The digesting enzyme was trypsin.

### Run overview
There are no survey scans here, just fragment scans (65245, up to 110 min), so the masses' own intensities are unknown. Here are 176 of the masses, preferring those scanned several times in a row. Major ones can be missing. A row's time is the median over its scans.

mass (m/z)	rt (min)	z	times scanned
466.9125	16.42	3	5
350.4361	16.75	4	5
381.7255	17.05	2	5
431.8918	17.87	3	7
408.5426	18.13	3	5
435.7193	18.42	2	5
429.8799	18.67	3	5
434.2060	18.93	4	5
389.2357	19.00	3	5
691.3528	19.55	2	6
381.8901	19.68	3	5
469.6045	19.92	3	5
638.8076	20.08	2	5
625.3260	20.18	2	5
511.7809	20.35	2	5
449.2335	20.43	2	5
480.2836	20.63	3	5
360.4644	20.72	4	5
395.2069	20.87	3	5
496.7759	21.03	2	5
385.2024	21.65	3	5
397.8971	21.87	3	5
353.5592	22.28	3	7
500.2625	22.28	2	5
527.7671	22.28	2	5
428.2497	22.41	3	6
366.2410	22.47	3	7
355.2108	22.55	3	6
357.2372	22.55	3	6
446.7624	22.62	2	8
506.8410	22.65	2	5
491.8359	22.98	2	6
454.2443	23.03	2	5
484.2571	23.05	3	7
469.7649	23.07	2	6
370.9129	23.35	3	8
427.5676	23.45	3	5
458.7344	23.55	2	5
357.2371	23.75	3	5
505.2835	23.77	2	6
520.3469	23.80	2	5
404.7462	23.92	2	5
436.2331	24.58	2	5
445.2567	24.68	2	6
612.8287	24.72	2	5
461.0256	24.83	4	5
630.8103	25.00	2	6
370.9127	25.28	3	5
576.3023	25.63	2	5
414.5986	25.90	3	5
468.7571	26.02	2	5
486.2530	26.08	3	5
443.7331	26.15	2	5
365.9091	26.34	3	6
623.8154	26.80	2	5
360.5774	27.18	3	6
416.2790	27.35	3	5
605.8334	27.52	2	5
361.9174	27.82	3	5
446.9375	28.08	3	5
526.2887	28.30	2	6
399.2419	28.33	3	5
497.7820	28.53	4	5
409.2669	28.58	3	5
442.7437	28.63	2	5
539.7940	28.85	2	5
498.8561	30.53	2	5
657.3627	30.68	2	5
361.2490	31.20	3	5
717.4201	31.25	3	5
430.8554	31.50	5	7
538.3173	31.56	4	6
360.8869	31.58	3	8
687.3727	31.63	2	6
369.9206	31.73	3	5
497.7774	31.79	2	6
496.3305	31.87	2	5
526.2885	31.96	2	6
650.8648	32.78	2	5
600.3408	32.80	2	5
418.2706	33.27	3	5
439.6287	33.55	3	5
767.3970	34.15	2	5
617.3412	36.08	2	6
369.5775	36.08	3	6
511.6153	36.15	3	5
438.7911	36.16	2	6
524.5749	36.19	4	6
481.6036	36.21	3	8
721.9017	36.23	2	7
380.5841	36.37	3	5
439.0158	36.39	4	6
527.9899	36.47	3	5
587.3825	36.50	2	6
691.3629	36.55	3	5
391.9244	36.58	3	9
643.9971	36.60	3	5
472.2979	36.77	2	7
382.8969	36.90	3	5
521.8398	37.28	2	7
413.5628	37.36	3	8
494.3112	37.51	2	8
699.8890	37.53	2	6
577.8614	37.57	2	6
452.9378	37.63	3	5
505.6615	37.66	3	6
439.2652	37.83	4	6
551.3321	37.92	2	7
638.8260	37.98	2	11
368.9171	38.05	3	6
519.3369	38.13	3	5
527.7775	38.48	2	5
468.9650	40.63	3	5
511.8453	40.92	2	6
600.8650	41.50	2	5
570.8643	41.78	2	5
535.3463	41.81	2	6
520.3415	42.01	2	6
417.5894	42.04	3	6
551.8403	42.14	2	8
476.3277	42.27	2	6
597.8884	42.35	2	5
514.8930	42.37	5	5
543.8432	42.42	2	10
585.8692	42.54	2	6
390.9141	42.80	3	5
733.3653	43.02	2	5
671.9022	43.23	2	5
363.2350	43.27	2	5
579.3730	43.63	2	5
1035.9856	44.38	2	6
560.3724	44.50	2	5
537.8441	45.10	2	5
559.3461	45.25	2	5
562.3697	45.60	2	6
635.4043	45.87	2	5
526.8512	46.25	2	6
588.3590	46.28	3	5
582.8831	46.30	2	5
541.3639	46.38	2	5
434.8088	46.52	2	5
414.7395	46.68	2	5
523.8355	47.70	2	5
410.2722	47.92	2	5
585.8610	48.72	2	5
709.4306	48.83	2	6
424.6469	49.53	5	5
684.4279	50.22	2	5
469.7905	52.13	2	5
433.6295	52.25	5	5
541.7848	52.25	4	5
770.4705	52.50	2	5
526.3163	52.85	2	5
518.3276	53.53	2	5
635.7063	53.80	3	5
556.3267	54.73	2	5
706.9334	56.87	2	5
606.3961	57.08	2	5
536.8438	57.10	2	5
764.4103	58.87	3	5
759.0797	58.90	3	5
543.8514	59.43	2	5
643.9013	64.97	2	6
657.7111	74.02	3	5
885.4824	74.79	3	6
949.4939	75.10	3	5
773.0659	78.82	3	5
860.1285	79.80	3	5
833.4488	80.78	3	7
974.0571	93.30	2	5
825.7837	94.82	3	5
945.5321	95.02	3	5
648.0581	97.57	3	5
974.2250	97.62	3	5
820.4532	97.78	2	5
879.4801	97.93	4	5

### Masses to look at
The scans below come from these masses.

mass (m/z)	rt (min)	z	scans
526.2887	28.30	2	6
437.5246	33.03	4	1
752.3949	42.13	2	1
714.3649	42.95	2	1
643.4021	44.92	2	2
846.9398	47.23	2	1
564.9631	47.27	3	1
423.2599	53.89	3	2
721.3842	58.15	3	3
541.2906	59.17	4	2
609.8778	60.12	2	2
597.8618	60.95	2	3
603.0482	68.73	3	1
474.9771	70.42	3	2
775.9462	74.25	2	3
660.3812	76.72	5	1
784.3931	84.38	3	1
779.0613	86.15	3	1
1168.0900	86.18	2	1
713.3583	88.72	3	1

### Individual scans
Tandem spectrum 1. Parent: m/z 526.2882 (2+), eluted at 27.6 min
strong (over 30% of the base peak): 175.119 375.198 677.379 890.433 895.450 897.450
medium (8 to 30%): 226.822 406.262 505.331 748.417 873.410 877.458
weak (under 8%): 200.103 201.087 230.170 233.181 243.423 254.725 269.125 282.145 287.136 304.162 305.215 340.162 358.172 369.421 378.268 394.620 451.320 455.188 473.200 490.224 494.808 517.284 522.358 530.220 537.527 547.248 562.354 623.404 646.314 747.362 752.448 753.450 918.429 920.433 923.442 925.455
Likeliest peptide: [+304.2071]-TVGDAER (prob. 99%)
Identified fragments: 175.119 = y1 +R; 304.162 = y2 +E; 375.198 = y3 +A; 490.224 = y4 +D; 547.248 = y5 +G; 646.314 = y6 +V; 406.262 = b1 +[+304.2071]-T; 505.331 = b2 +V; 562.354 = b3 +G; 677.379 = b4 +D; 748.417 = b5 +A; 877.458 = b6 +E; 287.136 = y2-NH3; 358.172 = y3-NH3; 473.200 = y4-NH3; 530.220 = y5-NH3; 378.268 = a1; 517.284 = p-H2O++; 201.087 = int AE; 305.215 = intact tag

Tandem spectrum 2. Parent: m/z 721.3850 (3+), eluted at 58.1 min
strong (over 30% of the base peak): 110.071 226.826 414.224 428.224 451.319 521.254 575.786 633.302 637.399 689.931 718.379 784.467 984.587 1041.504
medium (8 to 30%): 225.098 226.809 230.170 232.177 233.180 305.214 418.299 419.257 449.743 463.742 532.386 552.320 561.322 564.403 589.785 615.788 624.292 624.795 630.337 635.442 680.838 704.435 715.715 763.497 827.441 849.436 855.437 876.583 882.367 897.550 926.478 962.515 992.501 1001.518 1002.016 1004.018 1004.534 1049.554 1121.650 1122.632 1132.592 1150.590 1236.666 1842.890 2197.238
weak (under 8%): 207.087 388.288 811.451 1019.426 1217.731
Likeliest peptide: [+304.2071]-NNAGGHAN[+0.9840]HSLFWK[+304.2071] (prob. 99%)
Identified fragments: 451.319 = y1 +K[+304.2071]; 637.399 = y2 +W; 784.467 = y3 +F; 897.550 = y4 +L; 984.587 = y5 +S; 1121.650 = y6 +H; 561.322 = y6++; 1236.666 = y7 +N[+0.9840]; 419.257 = b1 +[+304.2071]-N; 718.379 = b5; 855.437 = b6 +H; 428.224 = b6++; 926.478 = b7 +A; 463.742 = b7++; 1041.504 = b8 +N[+0.9840]; 521.254 = b8++; 589.785 = b9++ +H; 633.302 = b10++ +S; 552.320 = y6-H2O++; 624.292 = b10-H2O++; 680.838 = b11-H2O++; 827.441 = a6; 715.715 = p-NH3+++; 207.087 = int HS-H2O; 225.098 = int HS; 110.071 = H immonium; 305.214 = intact tag; 624.795 = b10-H2O++ M+1

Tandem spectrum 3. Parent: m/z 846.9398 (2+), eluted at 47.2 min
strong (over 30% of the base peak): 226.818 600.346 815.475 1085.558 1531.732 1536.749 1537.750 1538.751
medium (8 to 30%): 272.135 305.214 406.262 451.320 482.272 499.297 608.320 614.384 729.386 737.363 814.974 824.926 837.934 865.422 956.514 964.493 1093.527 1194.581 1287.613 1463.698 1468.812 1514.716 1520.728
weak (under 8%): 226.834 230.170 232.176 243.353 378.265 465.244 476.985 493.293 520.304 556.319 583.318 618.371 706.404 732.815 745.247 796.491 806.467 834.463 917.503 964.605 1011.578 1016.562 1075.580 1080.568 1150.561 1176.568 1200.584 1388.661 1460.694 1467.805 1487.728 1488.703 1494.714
Likeliest peptide: [+304.2071]-TSDEGAVETPLNR (prob. 99%)
Identified fragments: 499.297 = y4; 600.346 = y5 +T; 729.386 = y6 +E; 956.514 = y9 +GAV; 1085.558 = y10 +E; 1200.584 = y11 +D; 1287.613 = y12 +S; 406.262 = b1 +[+304.2071]-T; 493.293 = b2 +S; 608.320 = b3 +D; 737.363 = b4 +E; 865.422 = b6 +GA; 964.493 = b7 +V; 1093.527 = b8 +E; 1194.581 = b9 +T; 272.135 = y2-NH3; 482.272 = y4-NH3; 583.318 = y5-NH3; 1176.568 = b9-H2O; 378.265 = a1; 837.934 = p-H2O++; 305.214 = intact tag

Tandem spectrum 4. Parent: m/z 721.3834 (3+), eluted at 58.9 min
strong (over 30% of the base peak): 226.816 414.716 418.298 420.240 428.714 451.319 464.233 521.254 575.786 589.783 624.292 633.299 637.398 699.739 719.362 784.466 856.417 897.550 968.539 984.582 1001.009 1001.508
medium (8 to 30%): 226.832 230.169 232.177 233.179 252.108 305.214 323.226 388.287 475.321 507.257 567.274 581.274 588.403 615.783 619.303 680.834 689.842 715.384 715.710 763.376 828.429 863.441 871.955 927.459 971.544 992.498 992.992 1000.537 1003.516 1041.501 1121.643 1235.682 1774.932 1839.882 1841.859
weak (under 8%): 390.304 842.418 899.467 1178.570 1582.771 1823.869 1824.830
The same precursor as scan 2. A modification may sit on another residue here, which would move the fragments between the two sites. Recurring here: scan 2's b9++, b10++, y1, y2, y3, y4, y5 and y6.
Likeliest peptide: [+304.2071]-N[+0.9840]NAGGHANHSLFWK[+304.2071] (prob. 99%)
Identified fragments: 451.319 = y1 +K[+304.2071]; 637.398 = y2 +W; 784.466 = y3 +F; 897.550 = y4 +L; 984.582 = y5 +S; 1121.643 = y6 +H; 1235.682 = y7 +N; 871.955 = y13++; 420.240 = b1 +[+304.2071]-N[+0.9840]; 719.362 = b5; 856.417 = b6 +H; 428.714 = b6++; 927.459 = b7 +A; 464.233 = b7++; 1041.501 = b8 +N; 521.254 = b8++; 1178.570 = b9 +H; 589.783 = b9++; 633.299 = b10++ +S; 689.842 = b11++ +L; 763.376 = b12++ +F; 863.441 = y13-NH3++; 581.274 = b9-NH3++; 624.292 = b10-H2O++; 680.834 = b11-H2O++; 828.429 = a6; 899.467 = a7; 715.384 = p-H2O+++; 715.710 = p-NH3+++; 252.108 = int NH; 305.214 = intact tag

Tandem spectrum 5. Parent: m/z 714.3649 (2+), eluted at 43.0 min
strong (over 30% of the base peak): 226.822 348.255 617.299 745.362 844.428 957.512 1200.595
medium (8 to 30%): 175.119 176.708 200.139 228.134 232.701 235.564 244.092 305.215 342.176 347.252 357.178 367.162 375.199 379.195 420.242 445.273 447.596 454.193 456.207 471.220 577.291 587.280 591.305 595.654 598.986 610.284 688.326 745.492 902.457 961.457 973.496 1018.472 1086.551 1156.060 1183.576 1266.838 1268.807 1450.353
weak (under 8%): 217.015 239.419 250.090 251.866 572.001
Likeliest peptide: NLNEIVQANQER (prob. 99%)
Identified fragments: 175.119 = y1 +R; 617.299 = y5; 745.362 = y6 +Q; 844.428 = y7 +V; 957.512 = y8 +I; 1086.551 = y9 +E; 1200.595 = y10 +N; 228.134 = b2 +NL; 342.176 = b3 +N; 471.220 = b4 +E; 1183.576 = y10-NH3; 454.193 = b4-NH3; 200.139 = a2; 244.092 = int NE; 357.178 = int LNE

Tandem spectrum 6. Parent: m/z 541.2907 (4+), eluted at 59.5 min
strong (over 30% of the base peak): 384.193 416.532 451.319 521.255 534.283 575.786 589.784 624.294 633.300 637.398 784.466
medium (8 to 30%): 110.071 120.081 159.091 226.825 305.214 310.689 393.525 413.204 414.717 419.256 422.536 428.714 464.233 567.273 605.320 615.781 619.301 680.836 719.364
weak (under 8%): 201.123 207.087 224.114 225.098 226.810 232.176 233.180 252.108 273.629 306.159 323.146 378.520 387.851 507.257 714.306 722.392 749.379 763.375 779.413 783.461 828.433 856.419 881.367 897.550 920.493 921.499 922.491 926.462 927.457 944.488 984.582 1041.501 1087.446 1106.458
Same neutral mass as scan 2, in a different charge state. A modification may sit on another residue here, which would move the fragments between the two sites. The peaks in common include scan 2's b8++, b9++, b10++, y1, y2, y3, y4 and y5.
Likeliest peptide: [+304.2071]-NN[+0.9840]AGGHANHSLFWK[+304.2071] (prob. 95%)
Identified fragments: 451.319 = y1 +K[+304.2071]; 637.398 = y2 +W; 784.466 = y3 +F; 897.550 = y4 +L; 984.582 = y5 +S; 722.392 = y9++; 779.413 = y11++ +GG; 419.256 = b1 +[+304.2071]-N; 534.283 = b2 +N[+0.9840]; 605.320 = b3 +A; 719.364 = b5 +GG; 856.419 = b6 +H; 428.714 = b6++; 927.457 = b7 +A; 464.233 = b7++; 1041.501 = b8 +N; 521.255 = b8++; 589.784 = b9++ +H; 393.525 = b9+++; 633.300 = b10++ +S; 422.536 = b10+++; 763.375 = b12++ +LF; 310.689 = y2-NH3++; 624.294 = b10-H2O++; 680.836 = b11-H2O++; 201.123 = int SL; 207.087 = int HS-H2O; 224.114 = int NH-CO; 225.098 = int HS; 252.108 = int NH; 323.146 = int HAN; 110.071 = H immonium; 120.081 = F immonium; 159.091 = W immonium; 305.214 = intact tag

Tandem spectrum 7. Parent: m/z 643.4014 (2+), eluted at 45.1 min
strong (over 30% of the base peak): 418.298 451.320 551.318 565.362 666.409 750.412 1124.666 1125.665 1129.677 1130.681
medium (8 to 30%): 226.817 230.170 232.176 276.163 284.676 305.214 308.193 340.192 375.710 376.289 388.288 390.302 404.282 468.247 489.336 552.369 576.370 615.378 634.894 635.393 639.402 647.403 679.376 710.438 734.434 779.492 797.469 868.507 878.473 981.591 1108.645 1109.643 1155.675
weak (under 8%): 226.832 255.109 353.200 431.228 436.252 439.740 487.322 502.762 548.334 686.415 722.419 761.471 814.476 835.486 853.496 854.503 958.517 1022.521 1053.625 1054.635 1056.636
Likeliest peptide: [+304.2071]-LASASTK[+304.2071] (prob. 99%)
Identified fragments: 451.320 = y1 +K[+304.2071]; 552.369 = y2 +T; 639.402 = y3 +S; 710.438 = y4 +A; 797.469 = y5 +S; 868.507 = y6 +A; 418.298 = b1 +[+304.2071]-L; 489.336 = b2 +A; 576.370 = b3 +S; 647.403 = b4 +A; 734.434 = b5 +S; 835.486 = b6 +T; 390.302 = a1; 634.894 = p-NH3++; 305.214 = intact tag; 635.393 = p-NH3++ M+1
Further peaks fit a co-eluting peptide: [+304.2071]-VM[+15.9949]QAQGSQLTNK[+304.2071] [z=3] - 551.318 = b2; 565.362 = y2; 666.409 = y3; 679.376 = b3; 750.412 = b4; 779.492 = y4; 878.473 = b5; 1022.521 = b7

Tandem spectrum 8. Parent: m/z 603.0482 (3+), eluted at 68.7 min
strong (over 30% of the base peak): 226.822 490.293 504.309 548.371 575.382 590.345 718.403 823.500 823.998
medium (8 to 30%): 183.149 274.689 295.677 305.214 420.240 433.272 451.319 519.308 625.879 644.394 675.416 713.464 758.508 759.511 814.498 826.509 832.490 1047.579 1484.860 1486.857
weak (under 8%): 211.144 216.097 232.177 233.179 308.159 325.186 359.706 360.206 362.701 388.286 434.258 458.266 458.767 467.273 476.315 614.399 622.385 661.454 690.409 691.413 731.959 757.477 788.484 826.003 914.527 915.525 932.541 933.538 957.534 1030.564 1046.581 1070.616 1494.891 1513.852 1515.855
Likeliest peptide: [+304.2071]-K[+304.2071]LEDVGVLVAR (prob. 90%)
Identified fragments: 614.399 = y6; 713.464 = y7 +V; 957.534 = y9 +ED; 1070.616 = y10 +L; 625.879 = b6++; 675.416 = b7++ +V; 731.959 = b8++ +L; 305.214 = intact tag
Further peaks fit a co-eluting peptide: [+304.2071]-DVAQLTNPLPK[+304.2071] [z=3] - 451.319 = y1; 519.308 = b2; 548.371 = y2; 590.345 = b3; 661.454 = y3; 718.403 = b4; 758.508 = y4; 932.541 = b6; 1046.581 = b7

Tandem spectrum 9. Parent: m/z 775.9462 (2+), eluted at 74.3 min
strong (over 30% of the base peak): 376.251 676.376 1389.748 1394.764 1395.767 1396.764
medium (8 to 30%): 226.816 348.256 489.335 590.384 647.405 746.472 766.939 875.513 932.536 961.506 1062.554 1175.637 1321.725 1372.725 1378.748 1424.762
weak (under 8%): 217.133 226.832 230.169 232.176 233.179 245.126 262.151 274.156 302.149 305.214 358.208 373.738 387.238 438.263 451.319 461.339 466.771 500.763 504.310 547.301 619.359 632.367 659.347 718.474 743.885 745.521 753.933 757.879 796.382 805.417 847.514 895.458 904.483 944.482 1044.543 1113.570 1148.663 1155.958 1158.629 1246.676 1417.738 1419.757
Likeliest peptide: [+304.2071]-ALTGVEGPFLSR (prob. 99%)
Identified fragments: 262.151 = y2 +SR; 619.359 = y5 +PFL; 676.376 = y6 +G; 805.417 = y7 +E; 904.483 = y8 +V; 961.506 = y9 +G; 1062.554 = y10 +T; 1175.637 = y11 +L; 376.251 = b1 +[+304.2071]-A; 489.335 = b2 +L; 590.384 = b3 +T; 647.405 = b4 +G; 746.472 = b5 +V; 875.513 = b6 +E; 932.536 = b7 +G; 245.126 = y2-NH3; 358.208 = y3-NH3; 659.347 = y6-NH3; 944.482 = y9-NH3; 1044.543 = y10-H2O; 348.256 = a1; 461.339 = a2; 718.474 = a5; 847.514 = a6; 766.939 = p-H2O++; 302.149 = int GPF; 305.214 = intact tag

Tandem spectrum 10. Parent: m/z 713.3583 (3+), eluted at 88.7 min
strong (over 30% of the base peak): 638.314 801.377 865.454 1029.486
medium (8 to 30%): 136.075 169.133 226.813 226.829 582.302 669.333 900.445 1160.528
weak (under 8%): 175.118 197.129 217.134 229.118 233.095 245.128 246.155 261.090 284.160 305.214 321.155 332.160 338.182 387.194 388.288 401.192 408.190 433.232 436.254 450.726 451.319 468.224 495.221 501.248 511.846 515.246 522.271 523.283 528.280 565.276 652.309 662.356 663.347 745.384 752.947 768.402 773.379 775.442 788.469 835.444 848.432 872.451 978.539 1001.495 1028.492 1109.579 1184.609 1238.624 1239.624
Likeliest peptide: [+304.2071]-MSDYVEMIPVSPFYR (prob. 99%)
Identified fragments: 175.118 = y1 +R; 338.182 = y2 +Y; 582.302 = y4 +PF; 669.333 = y5 +S; 768.402 = y6 +V; 865.454 = y7 +P; 433.232 = y7++; 978.539 = y8 +I; 1109.579 = y9 +M; 1238.624 = y10 +E; 436.254 = b1 +[+304.2071]-M; 523.283 = b2 +S; 638.314 = b3 +D; 801.377 = b4 +Y; 900.445 = b5 +V; 1029.486 = b6 +E; 1160.528 = b7 +M; 321.155 = y2-NH3; 468.224 = y3-NH3; 565.276 = y4-NH3; 652.309 = y5-NH3; 848.432 = y7-NH3; 773.379 = a4; 872.451 = a5; 1001.495 = a6; 169.133 = int PV-CO; 197.129 = int PV; 217.134 = int PF-CO; 229.118 = int VE; 233.095 = int EM-CO; 245.128 = int PF; 261.090 = int EM; 284.160 = int PVS; 332.160 = int SPF; 408.190 = int PFY; 495.221 = int SPFY; 528.280 = int PVSPF; 136.075 = Y immonium; 305.214 = intact tag

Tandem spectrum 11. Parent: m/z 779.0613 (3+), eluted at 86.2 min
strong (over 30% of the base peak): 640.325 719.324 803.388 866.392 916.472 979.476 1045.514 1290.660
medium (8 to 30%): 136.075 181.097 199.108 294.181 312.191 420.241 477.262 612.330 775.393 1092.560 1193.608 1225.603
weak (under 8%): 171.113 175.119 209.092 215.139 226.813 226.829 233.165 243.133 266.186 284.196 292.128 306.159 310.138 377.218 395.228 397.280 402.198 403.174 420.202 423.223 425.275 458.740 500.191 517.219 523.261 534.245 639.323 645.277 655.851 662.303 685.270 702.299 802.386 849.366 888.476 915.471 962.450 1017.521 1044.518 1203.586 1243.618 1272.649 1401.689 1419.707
Likeliest peptide: [+304.2071]-DGYYLEPTILFGQNNMR (prob. 99%)
Identified fragments: 175.119 = y1 +R; 306.159 = y2 +M; 420.202 = y3 +N; 534.245 = y4 +N; 662.303 = y5 +Q; 719.324 = y6 +G; 866.392 = y7 +F; 979.476 = y8 +L; 1092.560 = y9 +I; 1193.608 = y10 +T; 1290.660 = y11 +P; 1419.707 = y12 +E; 420.241 = b1 +[+304.2071]-D; 477.262 = b2 +G; 640.325 = b3 +Y; 803.388 = b4 +Y; 916.472 = b5 +L; 1045.514 = b6 +E; 1243.618 = b8 +PT; 403.174 = y3-NH3; 517.219 = y4-NH3; 645.277 = y5-NH3; 702.299 = y6-NH3; 849.366 = y7-NH3; 962.450 = y8-NH3; 1272.649 = y11-H2O; 1401.689 = y12-H2O; 1225.603 = b8-H2O; 612.330 = a3; 775.393 = a4; 888.476 = a5; 1017.521 = a6; 171.113 = int PT-CO; 181.097 = int PT-H2O; 199.108 = int PT; 215.139 = int TI; 243.133 = int LE; 294.181 = int PTI-H2O; 312.191 = int PTI; 425.275 = int PTIL; 136.075 = Y immonium

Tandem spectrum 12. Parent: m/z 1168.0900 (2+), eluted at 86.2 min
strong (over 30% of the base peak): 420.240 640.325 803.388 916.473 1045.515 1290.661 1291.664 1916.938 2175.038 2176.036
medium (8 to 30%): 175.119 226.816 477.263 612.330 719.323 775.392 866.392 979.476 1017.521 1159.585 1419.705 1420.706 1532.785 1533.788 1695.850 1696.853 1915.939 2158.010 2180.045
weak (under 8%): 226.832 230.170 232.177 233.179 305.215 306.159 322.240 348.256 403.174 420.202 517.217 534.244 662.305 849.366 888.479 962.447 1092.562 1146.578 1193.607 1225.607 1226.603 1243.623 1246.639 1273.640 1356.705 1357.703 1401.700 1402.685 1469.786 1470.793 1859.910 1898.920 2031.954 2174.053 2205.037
The same neutral mass as scan 11, in a different charge state and at about the same time. Recurring here: scan 11's y5, y6, y7, y8, y9, y10, y11 and y12.
Likeliest peptide: [+304.2071]-DGYYLEPTILFGQNNMR (prob. 99%)
Identified fragments: 175.119 = y1 +R; 306.159 = y2 +M; 420.202 = y3 +N; 534.244 = y4 +N; 662.305 = y5 +Q; 719.323 = y6 +G; 866.392 = y7 +F; 979.476 = y8 +L; 1092.562 = y9 +I; 1193.607 = y10 +T; 1290.661 = y11 +P; 1419.705 = y12 +E; 1532.785 = y13 +L; 1695.850 = y14 +Y; 420.240 = b1 +[+304.2071]-D; 477.263 = b2 +G; 640.325 = b3 +Y; 803.388 = b4 +Y; 916.473 = b5 +L; 1045.515 = b6 +E; 1243.623 = b8 +PT; 1356.705 = b9 +I; 1469.786 = b10 +L; 403.174 = y3-NH3; 517.217 = y4-NH3; 849.366 = y7-NH3; 962.447 = y8-NH3; 1273.640 = y11-NH3; 1401.700 = y12-H2O; 1402.685 = y12-NH3; 1225.607 = b8-H2O; 612.330 = a3; 775.392 = a4; 888.479 = a5; 1017.521 = a6; 1159.585 = p-NH3++; 305.215 = intact tag; 1226.603 = b8-H2O M+1; 1291.664 = y11 M+1; 1357.703 = b9 M+1; 1420.706 = y12 M+1; 1470.793 = b10 M+1; 1533.788 = y13 M+1

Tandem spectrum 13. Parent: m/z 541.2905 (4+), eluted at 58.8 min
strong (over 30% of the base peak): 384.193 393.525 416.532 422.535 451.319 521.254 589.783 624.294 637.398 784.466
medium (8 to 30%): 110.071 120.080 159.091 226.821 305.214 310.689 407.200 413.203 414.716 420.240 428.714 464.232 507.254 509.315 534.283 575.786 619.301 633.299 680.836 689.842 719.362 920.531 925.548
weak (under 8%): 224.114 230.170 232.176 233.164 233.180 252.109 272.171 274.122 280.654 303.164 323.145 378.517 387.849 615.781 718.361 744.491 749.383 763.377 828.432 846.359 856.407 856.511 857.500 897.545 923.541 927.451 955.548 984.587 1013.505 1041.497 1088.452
Same neutral mass as scan 2, at another charge. A modification may sit on another residue here, which would move the fragments between the two sites. Shared peaks include scan 2's b8++, b9++, b10++, y1, y2, y3, y4 and y5.
Likeliest peptide: [+304.2071]-N[+0.9840]NAGGHANHSLFWK[+304.2071] (prob. 98%)
Identified fragments: 451.319 = y1 +K[+304.2071]; 637.398 = y2 +W; 784.466 = y3 +F; 897.545 = y4 +L; 984.587 = y5 +S; 420.240 = b1 +[+304.2071]-N[+0.9840]; 534.283 = b2 +N; 719.362 = b5 +AGG; 428.714 = b6++ +H; 927.451 = b7 +A; 464.232 = b7++; 1041.497 = b8 +N; 521.254 = b8++; 589.783 = b9++ +H; 393.525 = b9+++; 633.299 = b10++ +S; 422.535 = b10+++; 689.842 = b11++ +L; 763.377 = b12++ +F; 310.689 = y2-NH3++; 624.294 = b10-H2O++; 680.836 = b11-H2O++; 1013.505 = a8; 224.114 = int NH-CO; 252.109 = int NH; 323.145 = int HAN; 110.071 = H immonium; 120.080 = F immonium; 159.091 = W immonium; 305.214 = intact tag

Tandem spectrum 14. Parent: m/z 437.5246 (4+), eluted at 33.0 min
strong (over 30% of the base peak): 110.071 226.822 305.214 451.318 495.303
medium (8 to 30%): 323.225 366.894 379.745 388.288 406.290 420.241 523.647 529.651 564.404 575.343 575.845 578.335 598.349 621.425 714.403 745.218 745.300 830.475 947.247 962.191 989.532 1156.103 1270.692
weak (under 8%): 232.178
Likeliest peptide: [+304.2071]-DHK[+304.2071]HGLK[+304.2071] (prob. 99%)
Identified fragments: 451.318 = y1 +K[+304.2071]; 564.404 = y2 +L; 621.425 = y3 +G; 379.745 = y4++ +H; 420.241 = b1 +[+304.2071]-D; 495.303 = b3++ +HK[+304.2071]; 110.071 = H immonium; 305.214 = intact tag

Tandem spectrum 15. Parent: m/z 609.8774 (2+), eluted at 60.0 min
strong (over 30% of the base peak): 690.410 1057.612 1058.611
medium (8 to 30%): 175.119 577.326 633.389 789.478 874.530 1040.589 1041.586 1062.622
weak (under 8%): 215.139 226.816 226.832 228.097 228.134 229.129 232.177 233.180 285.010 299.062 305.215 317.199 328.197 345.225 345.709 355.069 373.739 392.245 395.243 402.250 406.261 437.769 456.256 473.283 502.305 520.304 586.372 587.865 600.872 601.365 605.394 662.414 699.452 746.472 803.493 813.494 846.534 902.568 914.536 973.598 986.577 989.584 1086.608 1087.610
Likeliest peptide: [+304.2071]-TNLIGAVAR (prob. 99%)
Identified fragments: 175.119 = y1 +R; 345.225 = y3 +VA; 473.283 = y5 +GA; 586.372 = y6 +I; 699.452 = y7 +L; 813.494 = y8 +N; 406.261 = b1 +[+304.2071]-T; 520.304 = b2 +N; 633.389 = b3 +L; 746.472 = b4 +I; 803.493 = b5 +G; 874.530 = b6 +A; 973.598 = b7 +V; 229.129 = y2-NH3; 328.197 = y3-NH3; 456.256 = y5-NH3; 605.394 = a3; 846.534 = a6; 600.872 = p-H2O++; 601.365 = p-NH3++; 228.134 = int GAV; 305.215 = intact tag

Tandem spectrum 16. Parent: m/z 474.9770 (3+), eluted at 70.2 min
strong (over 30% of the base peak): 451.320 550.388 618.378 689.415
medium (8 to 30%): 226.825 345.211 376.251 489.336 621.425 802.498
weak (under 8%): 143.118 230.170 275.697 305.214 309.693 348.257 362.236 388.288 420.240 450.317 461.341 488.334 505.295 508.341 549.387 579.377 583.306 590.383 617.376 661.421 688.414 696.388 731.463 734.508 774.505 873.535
Likeliest peptide: [+304.2071]-AIEALAVK[+304.2071] (prob. 99%)
Identified fragments: 451.320 = y1 +K[+304.2071]; 550.388 = y2 +V; 275.697 = y2++; 621.425 = y3 +A; 734.508 = y4 +L; 376.251 = b1 +[+304.2071]-A; 489.336 = b2 +I; 618.378 = b3 +E; 689.415 = b4 +A; 802.498 = b5 +L; 873.535 = b6 +A; 348.257 = a1; 461.341 = a2; 590.383 = a3; 661.421 = a4; 774.505 = a5; 305.214 = intact tag

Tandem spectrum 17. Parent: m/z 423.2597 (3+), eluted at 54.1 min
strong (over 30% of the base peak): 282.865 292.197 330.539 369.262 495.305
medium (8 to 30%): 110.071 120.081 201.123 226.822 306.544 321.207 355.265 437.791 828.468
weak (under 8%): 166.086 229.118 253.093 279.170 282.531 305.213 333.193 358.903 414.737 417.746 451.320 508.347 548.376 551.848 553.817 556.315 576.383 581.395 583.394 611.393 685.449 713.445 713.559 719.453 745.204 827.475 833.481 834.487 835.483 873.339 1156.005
Likeliest peptide: none found

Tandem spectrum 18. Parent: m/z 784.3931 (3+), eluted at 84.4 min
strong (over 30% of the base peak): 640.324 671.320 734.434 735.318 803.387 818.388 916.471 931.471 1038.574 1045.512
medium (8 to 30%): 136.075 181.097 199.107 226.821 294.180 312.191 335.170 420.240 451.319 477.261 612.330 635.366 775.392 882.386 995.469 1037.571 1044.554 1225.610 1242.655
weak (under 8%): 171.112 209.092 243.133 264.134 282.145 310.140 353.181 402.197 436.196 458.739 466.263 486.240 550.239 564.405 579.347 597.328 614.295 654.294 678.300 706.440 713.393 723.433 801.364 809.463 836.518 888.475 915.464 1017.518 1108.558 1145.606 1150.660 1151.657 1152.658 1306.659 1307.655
Against scan 12, this peptide measures about 15.99 Da heavier. The peaks in common include that scan's b1, b2, b3, b4, b5 and b6. Moved by the same mass: that scan's y3 to 436.196, y4 to 550.239, y5 to 678.300, y6 to 735.318, y7 to 882.386.
Likeliest peptide: [+304.2071]-DGYYLEPTILFGQNNM[+15.9949]R (prob. 99%)
Identified fragments: 436.196 = y3 +NM[+15.9949]R; 550.239 = y4 +N; 678.300 = y5 +Q; 735.318 = y6 +G; 882.386 = y7 +F; 995.469 = y8 +L; 1108.558 = y9 +I; 1306.659 = y11 +PT; 420.240 = b1 +[+304.2071]-D; 477.261 = b2 +G; 640.324 = b3 +Y; 803.387 = b4 +Y; 916.471 = b5 +L; 1045.512 = b6 +E; 486.240 = y4-CH4SO; 614.295 = y5-CH4SO; 671.320 = y6-CH4SO; 818.388 = y7-CH4SO; 931.471 = y8-CH4SO; 1044.554 = y9-CH4SO; 1145.606 = y10-CH4SO; 1242.655 = y11-CH4SO; 1225.610 = b8-H2O; 612.330 = a3; 775.392 = a4; 888.475 = a5; 1017.518 = a6; 171.112 = int PT-CO; 181.097 = int PT-H2O; 199.107 = int PT; 243.133 = int LE; 294.180 = int PTI-H2O; 312.191 = int PTI; 136.075 = Y immonium; 1307.655 = y11 M+1
Further peaks fit a co-eluting peptide: [+304.2071]-TTQVPPSALLPLNPEQLAR [z=3] - 635.366 = b3; 713.393 = y6; 734.434 = b4; 1037.571 = y9; 1150.660 = y10

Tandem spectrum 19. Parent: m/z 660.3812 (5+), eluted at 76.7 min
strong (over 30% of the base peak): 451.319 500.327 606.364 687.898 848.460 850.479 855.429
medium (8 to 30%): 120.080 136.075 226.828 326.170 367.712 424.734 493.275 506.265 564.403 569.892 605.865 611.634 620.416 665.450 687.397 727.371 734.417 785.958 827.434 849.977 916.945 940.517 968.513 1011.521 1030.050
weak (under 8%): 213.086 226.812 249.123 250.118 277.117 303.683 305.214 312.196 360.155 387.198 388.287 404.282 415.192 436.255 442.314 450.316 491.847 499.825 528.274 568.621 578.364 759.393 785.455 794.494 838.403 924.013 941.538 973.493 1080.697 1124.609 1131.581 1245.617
Likeliest peptide: [+304.2071]-AMVVDQFREHEGEIITGVVK[+304.2071]K[+304.2071] (prob. 98%)
Identified fragments: 451.319 = y1 +K[+304.2071]; 442.314 = y2++ +K[+304.2071]; 491.847 = y3++ +V; 569.892 = y5++ +GV; 620.416 = y6++ +T; 606.364 = b3 +[+304.2071]-AMV; 759.393 = b10++; 568.621 = b12+++ +EG; 916.945 = b13++ +E; 611.634 = b13+++; 973.493 = b14++ +I; 578.364 = a3; 120.080 = F immonium; 305.214 = intact tag

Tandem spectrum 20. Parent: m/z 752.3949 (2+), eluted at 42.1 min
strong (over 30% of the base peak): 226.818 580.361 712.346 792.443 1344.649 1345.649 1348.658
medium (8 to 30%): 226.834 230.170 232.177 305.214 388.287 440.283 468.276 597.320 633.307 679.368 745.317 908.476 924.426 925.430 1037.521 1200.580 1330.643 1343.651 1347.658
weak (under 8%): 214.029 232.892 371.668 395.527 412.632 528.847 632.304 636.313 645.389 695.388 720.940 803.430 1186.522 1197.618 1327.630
Likeliest peptide: [+304.2071]-YEDPDK[+304.2071]E (prob. 99%)
Identified fragments: 580.361 = y2 +K[+304.2071]E; 695.388 = y3 +D; 792.443 = y4 +P; 468.276 = b1 +[+304.2071]-Y; 597.320 = b2 +E; 712.346 = b3 +D; 924.426 = b5 +PD; 440.283 = a1; 645.389 = int PDK[+304.2071]; 305.214 = intact tag

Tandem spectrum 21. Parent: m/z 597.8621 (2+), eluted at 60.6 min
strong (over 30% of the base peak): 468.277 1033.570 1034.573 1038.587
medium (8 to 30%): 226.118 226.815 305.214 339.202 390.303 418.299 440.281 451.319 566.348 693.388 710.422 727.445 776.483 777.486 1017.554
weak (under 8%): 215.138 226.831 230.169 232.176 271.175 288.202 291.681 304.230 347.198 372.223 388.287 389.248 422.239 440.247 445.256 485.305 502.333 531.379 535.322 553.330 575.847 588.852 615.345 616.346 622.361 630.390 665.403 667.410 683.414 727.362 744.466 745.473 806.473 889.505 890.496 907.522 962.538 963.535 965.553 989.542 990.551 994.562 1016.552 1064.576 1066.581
Likeliest peptide: [+304.2071]-YPQLTIR (prob. 99%)
Identified fragments: 288.202 = y2 +IR; 389.248 = y3 +T; 502.333 = y4 +L; 630.390 = y5 +Q; 727.445 = y6 +P; 468.277 = b1 +[+304.2071]-Y; 693.388 = b3 +PQ; 806.473 = b4 +L; 907.522 = b5 +T; 271.175 = y2-NH3; 372.223 = y3-NH3; 485.305 = y4-NH3; 710.422 = y6-NH3; 889.505 = b5-H2O; 890.496 = b5-NH3; 440.281 = a1; 665.403 = a3; 588.852 = p-H2O++; 339.202 = int PQL; 440.247 = int PQLT; 553.330 = int PQLTI; 305.214 = intact tag

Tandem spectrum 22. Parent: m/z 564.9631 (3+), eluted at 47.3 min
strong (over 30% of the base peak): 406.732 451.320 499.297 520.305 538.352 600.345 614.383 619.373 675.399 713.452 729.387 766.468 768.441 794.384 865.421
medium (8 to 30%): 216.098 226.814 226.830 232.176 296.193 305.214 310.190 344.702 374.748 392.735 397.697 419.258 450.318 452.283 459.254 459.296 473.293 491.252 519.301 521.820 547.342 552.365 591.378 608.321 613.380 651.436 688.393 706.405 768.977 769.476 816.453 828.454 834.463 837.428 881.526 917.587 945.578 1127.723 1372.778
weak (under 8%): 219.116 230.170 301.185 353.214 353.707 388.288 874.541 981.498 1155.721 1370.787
Same neutral mass as scan 3, at another charge and at about the same time. The peaks in common include that scan's b3, b6, y4, y5 and y6.
Likeliest peptide: [+304.2071]-TSDEGAVETPLNR (prob. 99%)
Identified fragments: 499.297 = y4; 600.345 = y5 +T; 729.387 = y6 +E; 828.454 = y7 +V; 608.321 = b3 +[+304.2071]-TSD; 794.384 = b5 +EG; 865.421 = b6 +A; 837.428 = a6; 305.214 = intact tag
Further peaks fit a co-eluting peptide: [+304.2071]-NTVSQM[+15.9949]VYK[+304.2071] [z=3] - 451.320 = y1; 520.305 = b2; 614.383 = y2; 619.373 = b3; 706.405 = b4; 713.452 = y3; 834.463 = b5; 981.498 = b6

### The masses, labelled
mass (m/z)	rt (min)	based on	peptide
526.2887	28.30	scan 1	[+304.2071]-TVGDAER
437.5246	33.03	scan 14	[+304.2071]-DHK[+304.2071]HGLK[+304.2071]
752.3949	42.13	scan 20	[+304.2071]-YEDPDK[+304.2071]E
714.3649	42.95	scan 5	NLNEIVQANQER
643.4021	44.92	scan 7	[+304.2071]-LASASTK[+304.2071]
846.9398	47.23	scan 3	[+304.2071]-TSDEGAVETPLNR
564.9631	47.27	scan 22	[+304.2071]-TSDEGAVETPLNR
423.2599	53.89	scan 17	unassigned
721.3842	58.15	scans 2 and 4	[+304.2071]-NNAGGHAN[+0.9840]HSLFWK[+304.2071]
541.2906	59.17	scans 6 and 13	[+304.2071]-N[+0.9840]NAGGHANHSLFWK[+304.2071]
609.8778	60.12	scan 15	[+304.2071]-TNLIGAVAR
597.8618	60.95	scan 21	[+304.2071]-YPQLTIR
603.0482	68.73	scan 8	[+304.2071]-K[+304.2071]LEDVGVLVAR
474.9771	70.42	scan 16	[+304.2071]-AIEALAVK[+304.2071]
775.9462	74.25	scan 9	[+304.2071]-ALTGVEGPFLSR
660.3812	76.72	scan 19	[+304.2071]-AMVVDQFREHEGEIITGVVK[+304.2071]K[+304.2071]
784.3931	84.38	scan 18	[+304.2071]-DGYYLEPTILFGQNNM[+15.9949]R
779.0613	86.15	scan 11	[+304.2071]-DGYYLEPTILFGQNNMR
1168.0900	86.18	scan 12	[+304.2071]-DGYYLEPTILFGQNNMR
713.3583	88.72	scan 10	[+304.2071]-MSDYVEMIPVSPFYR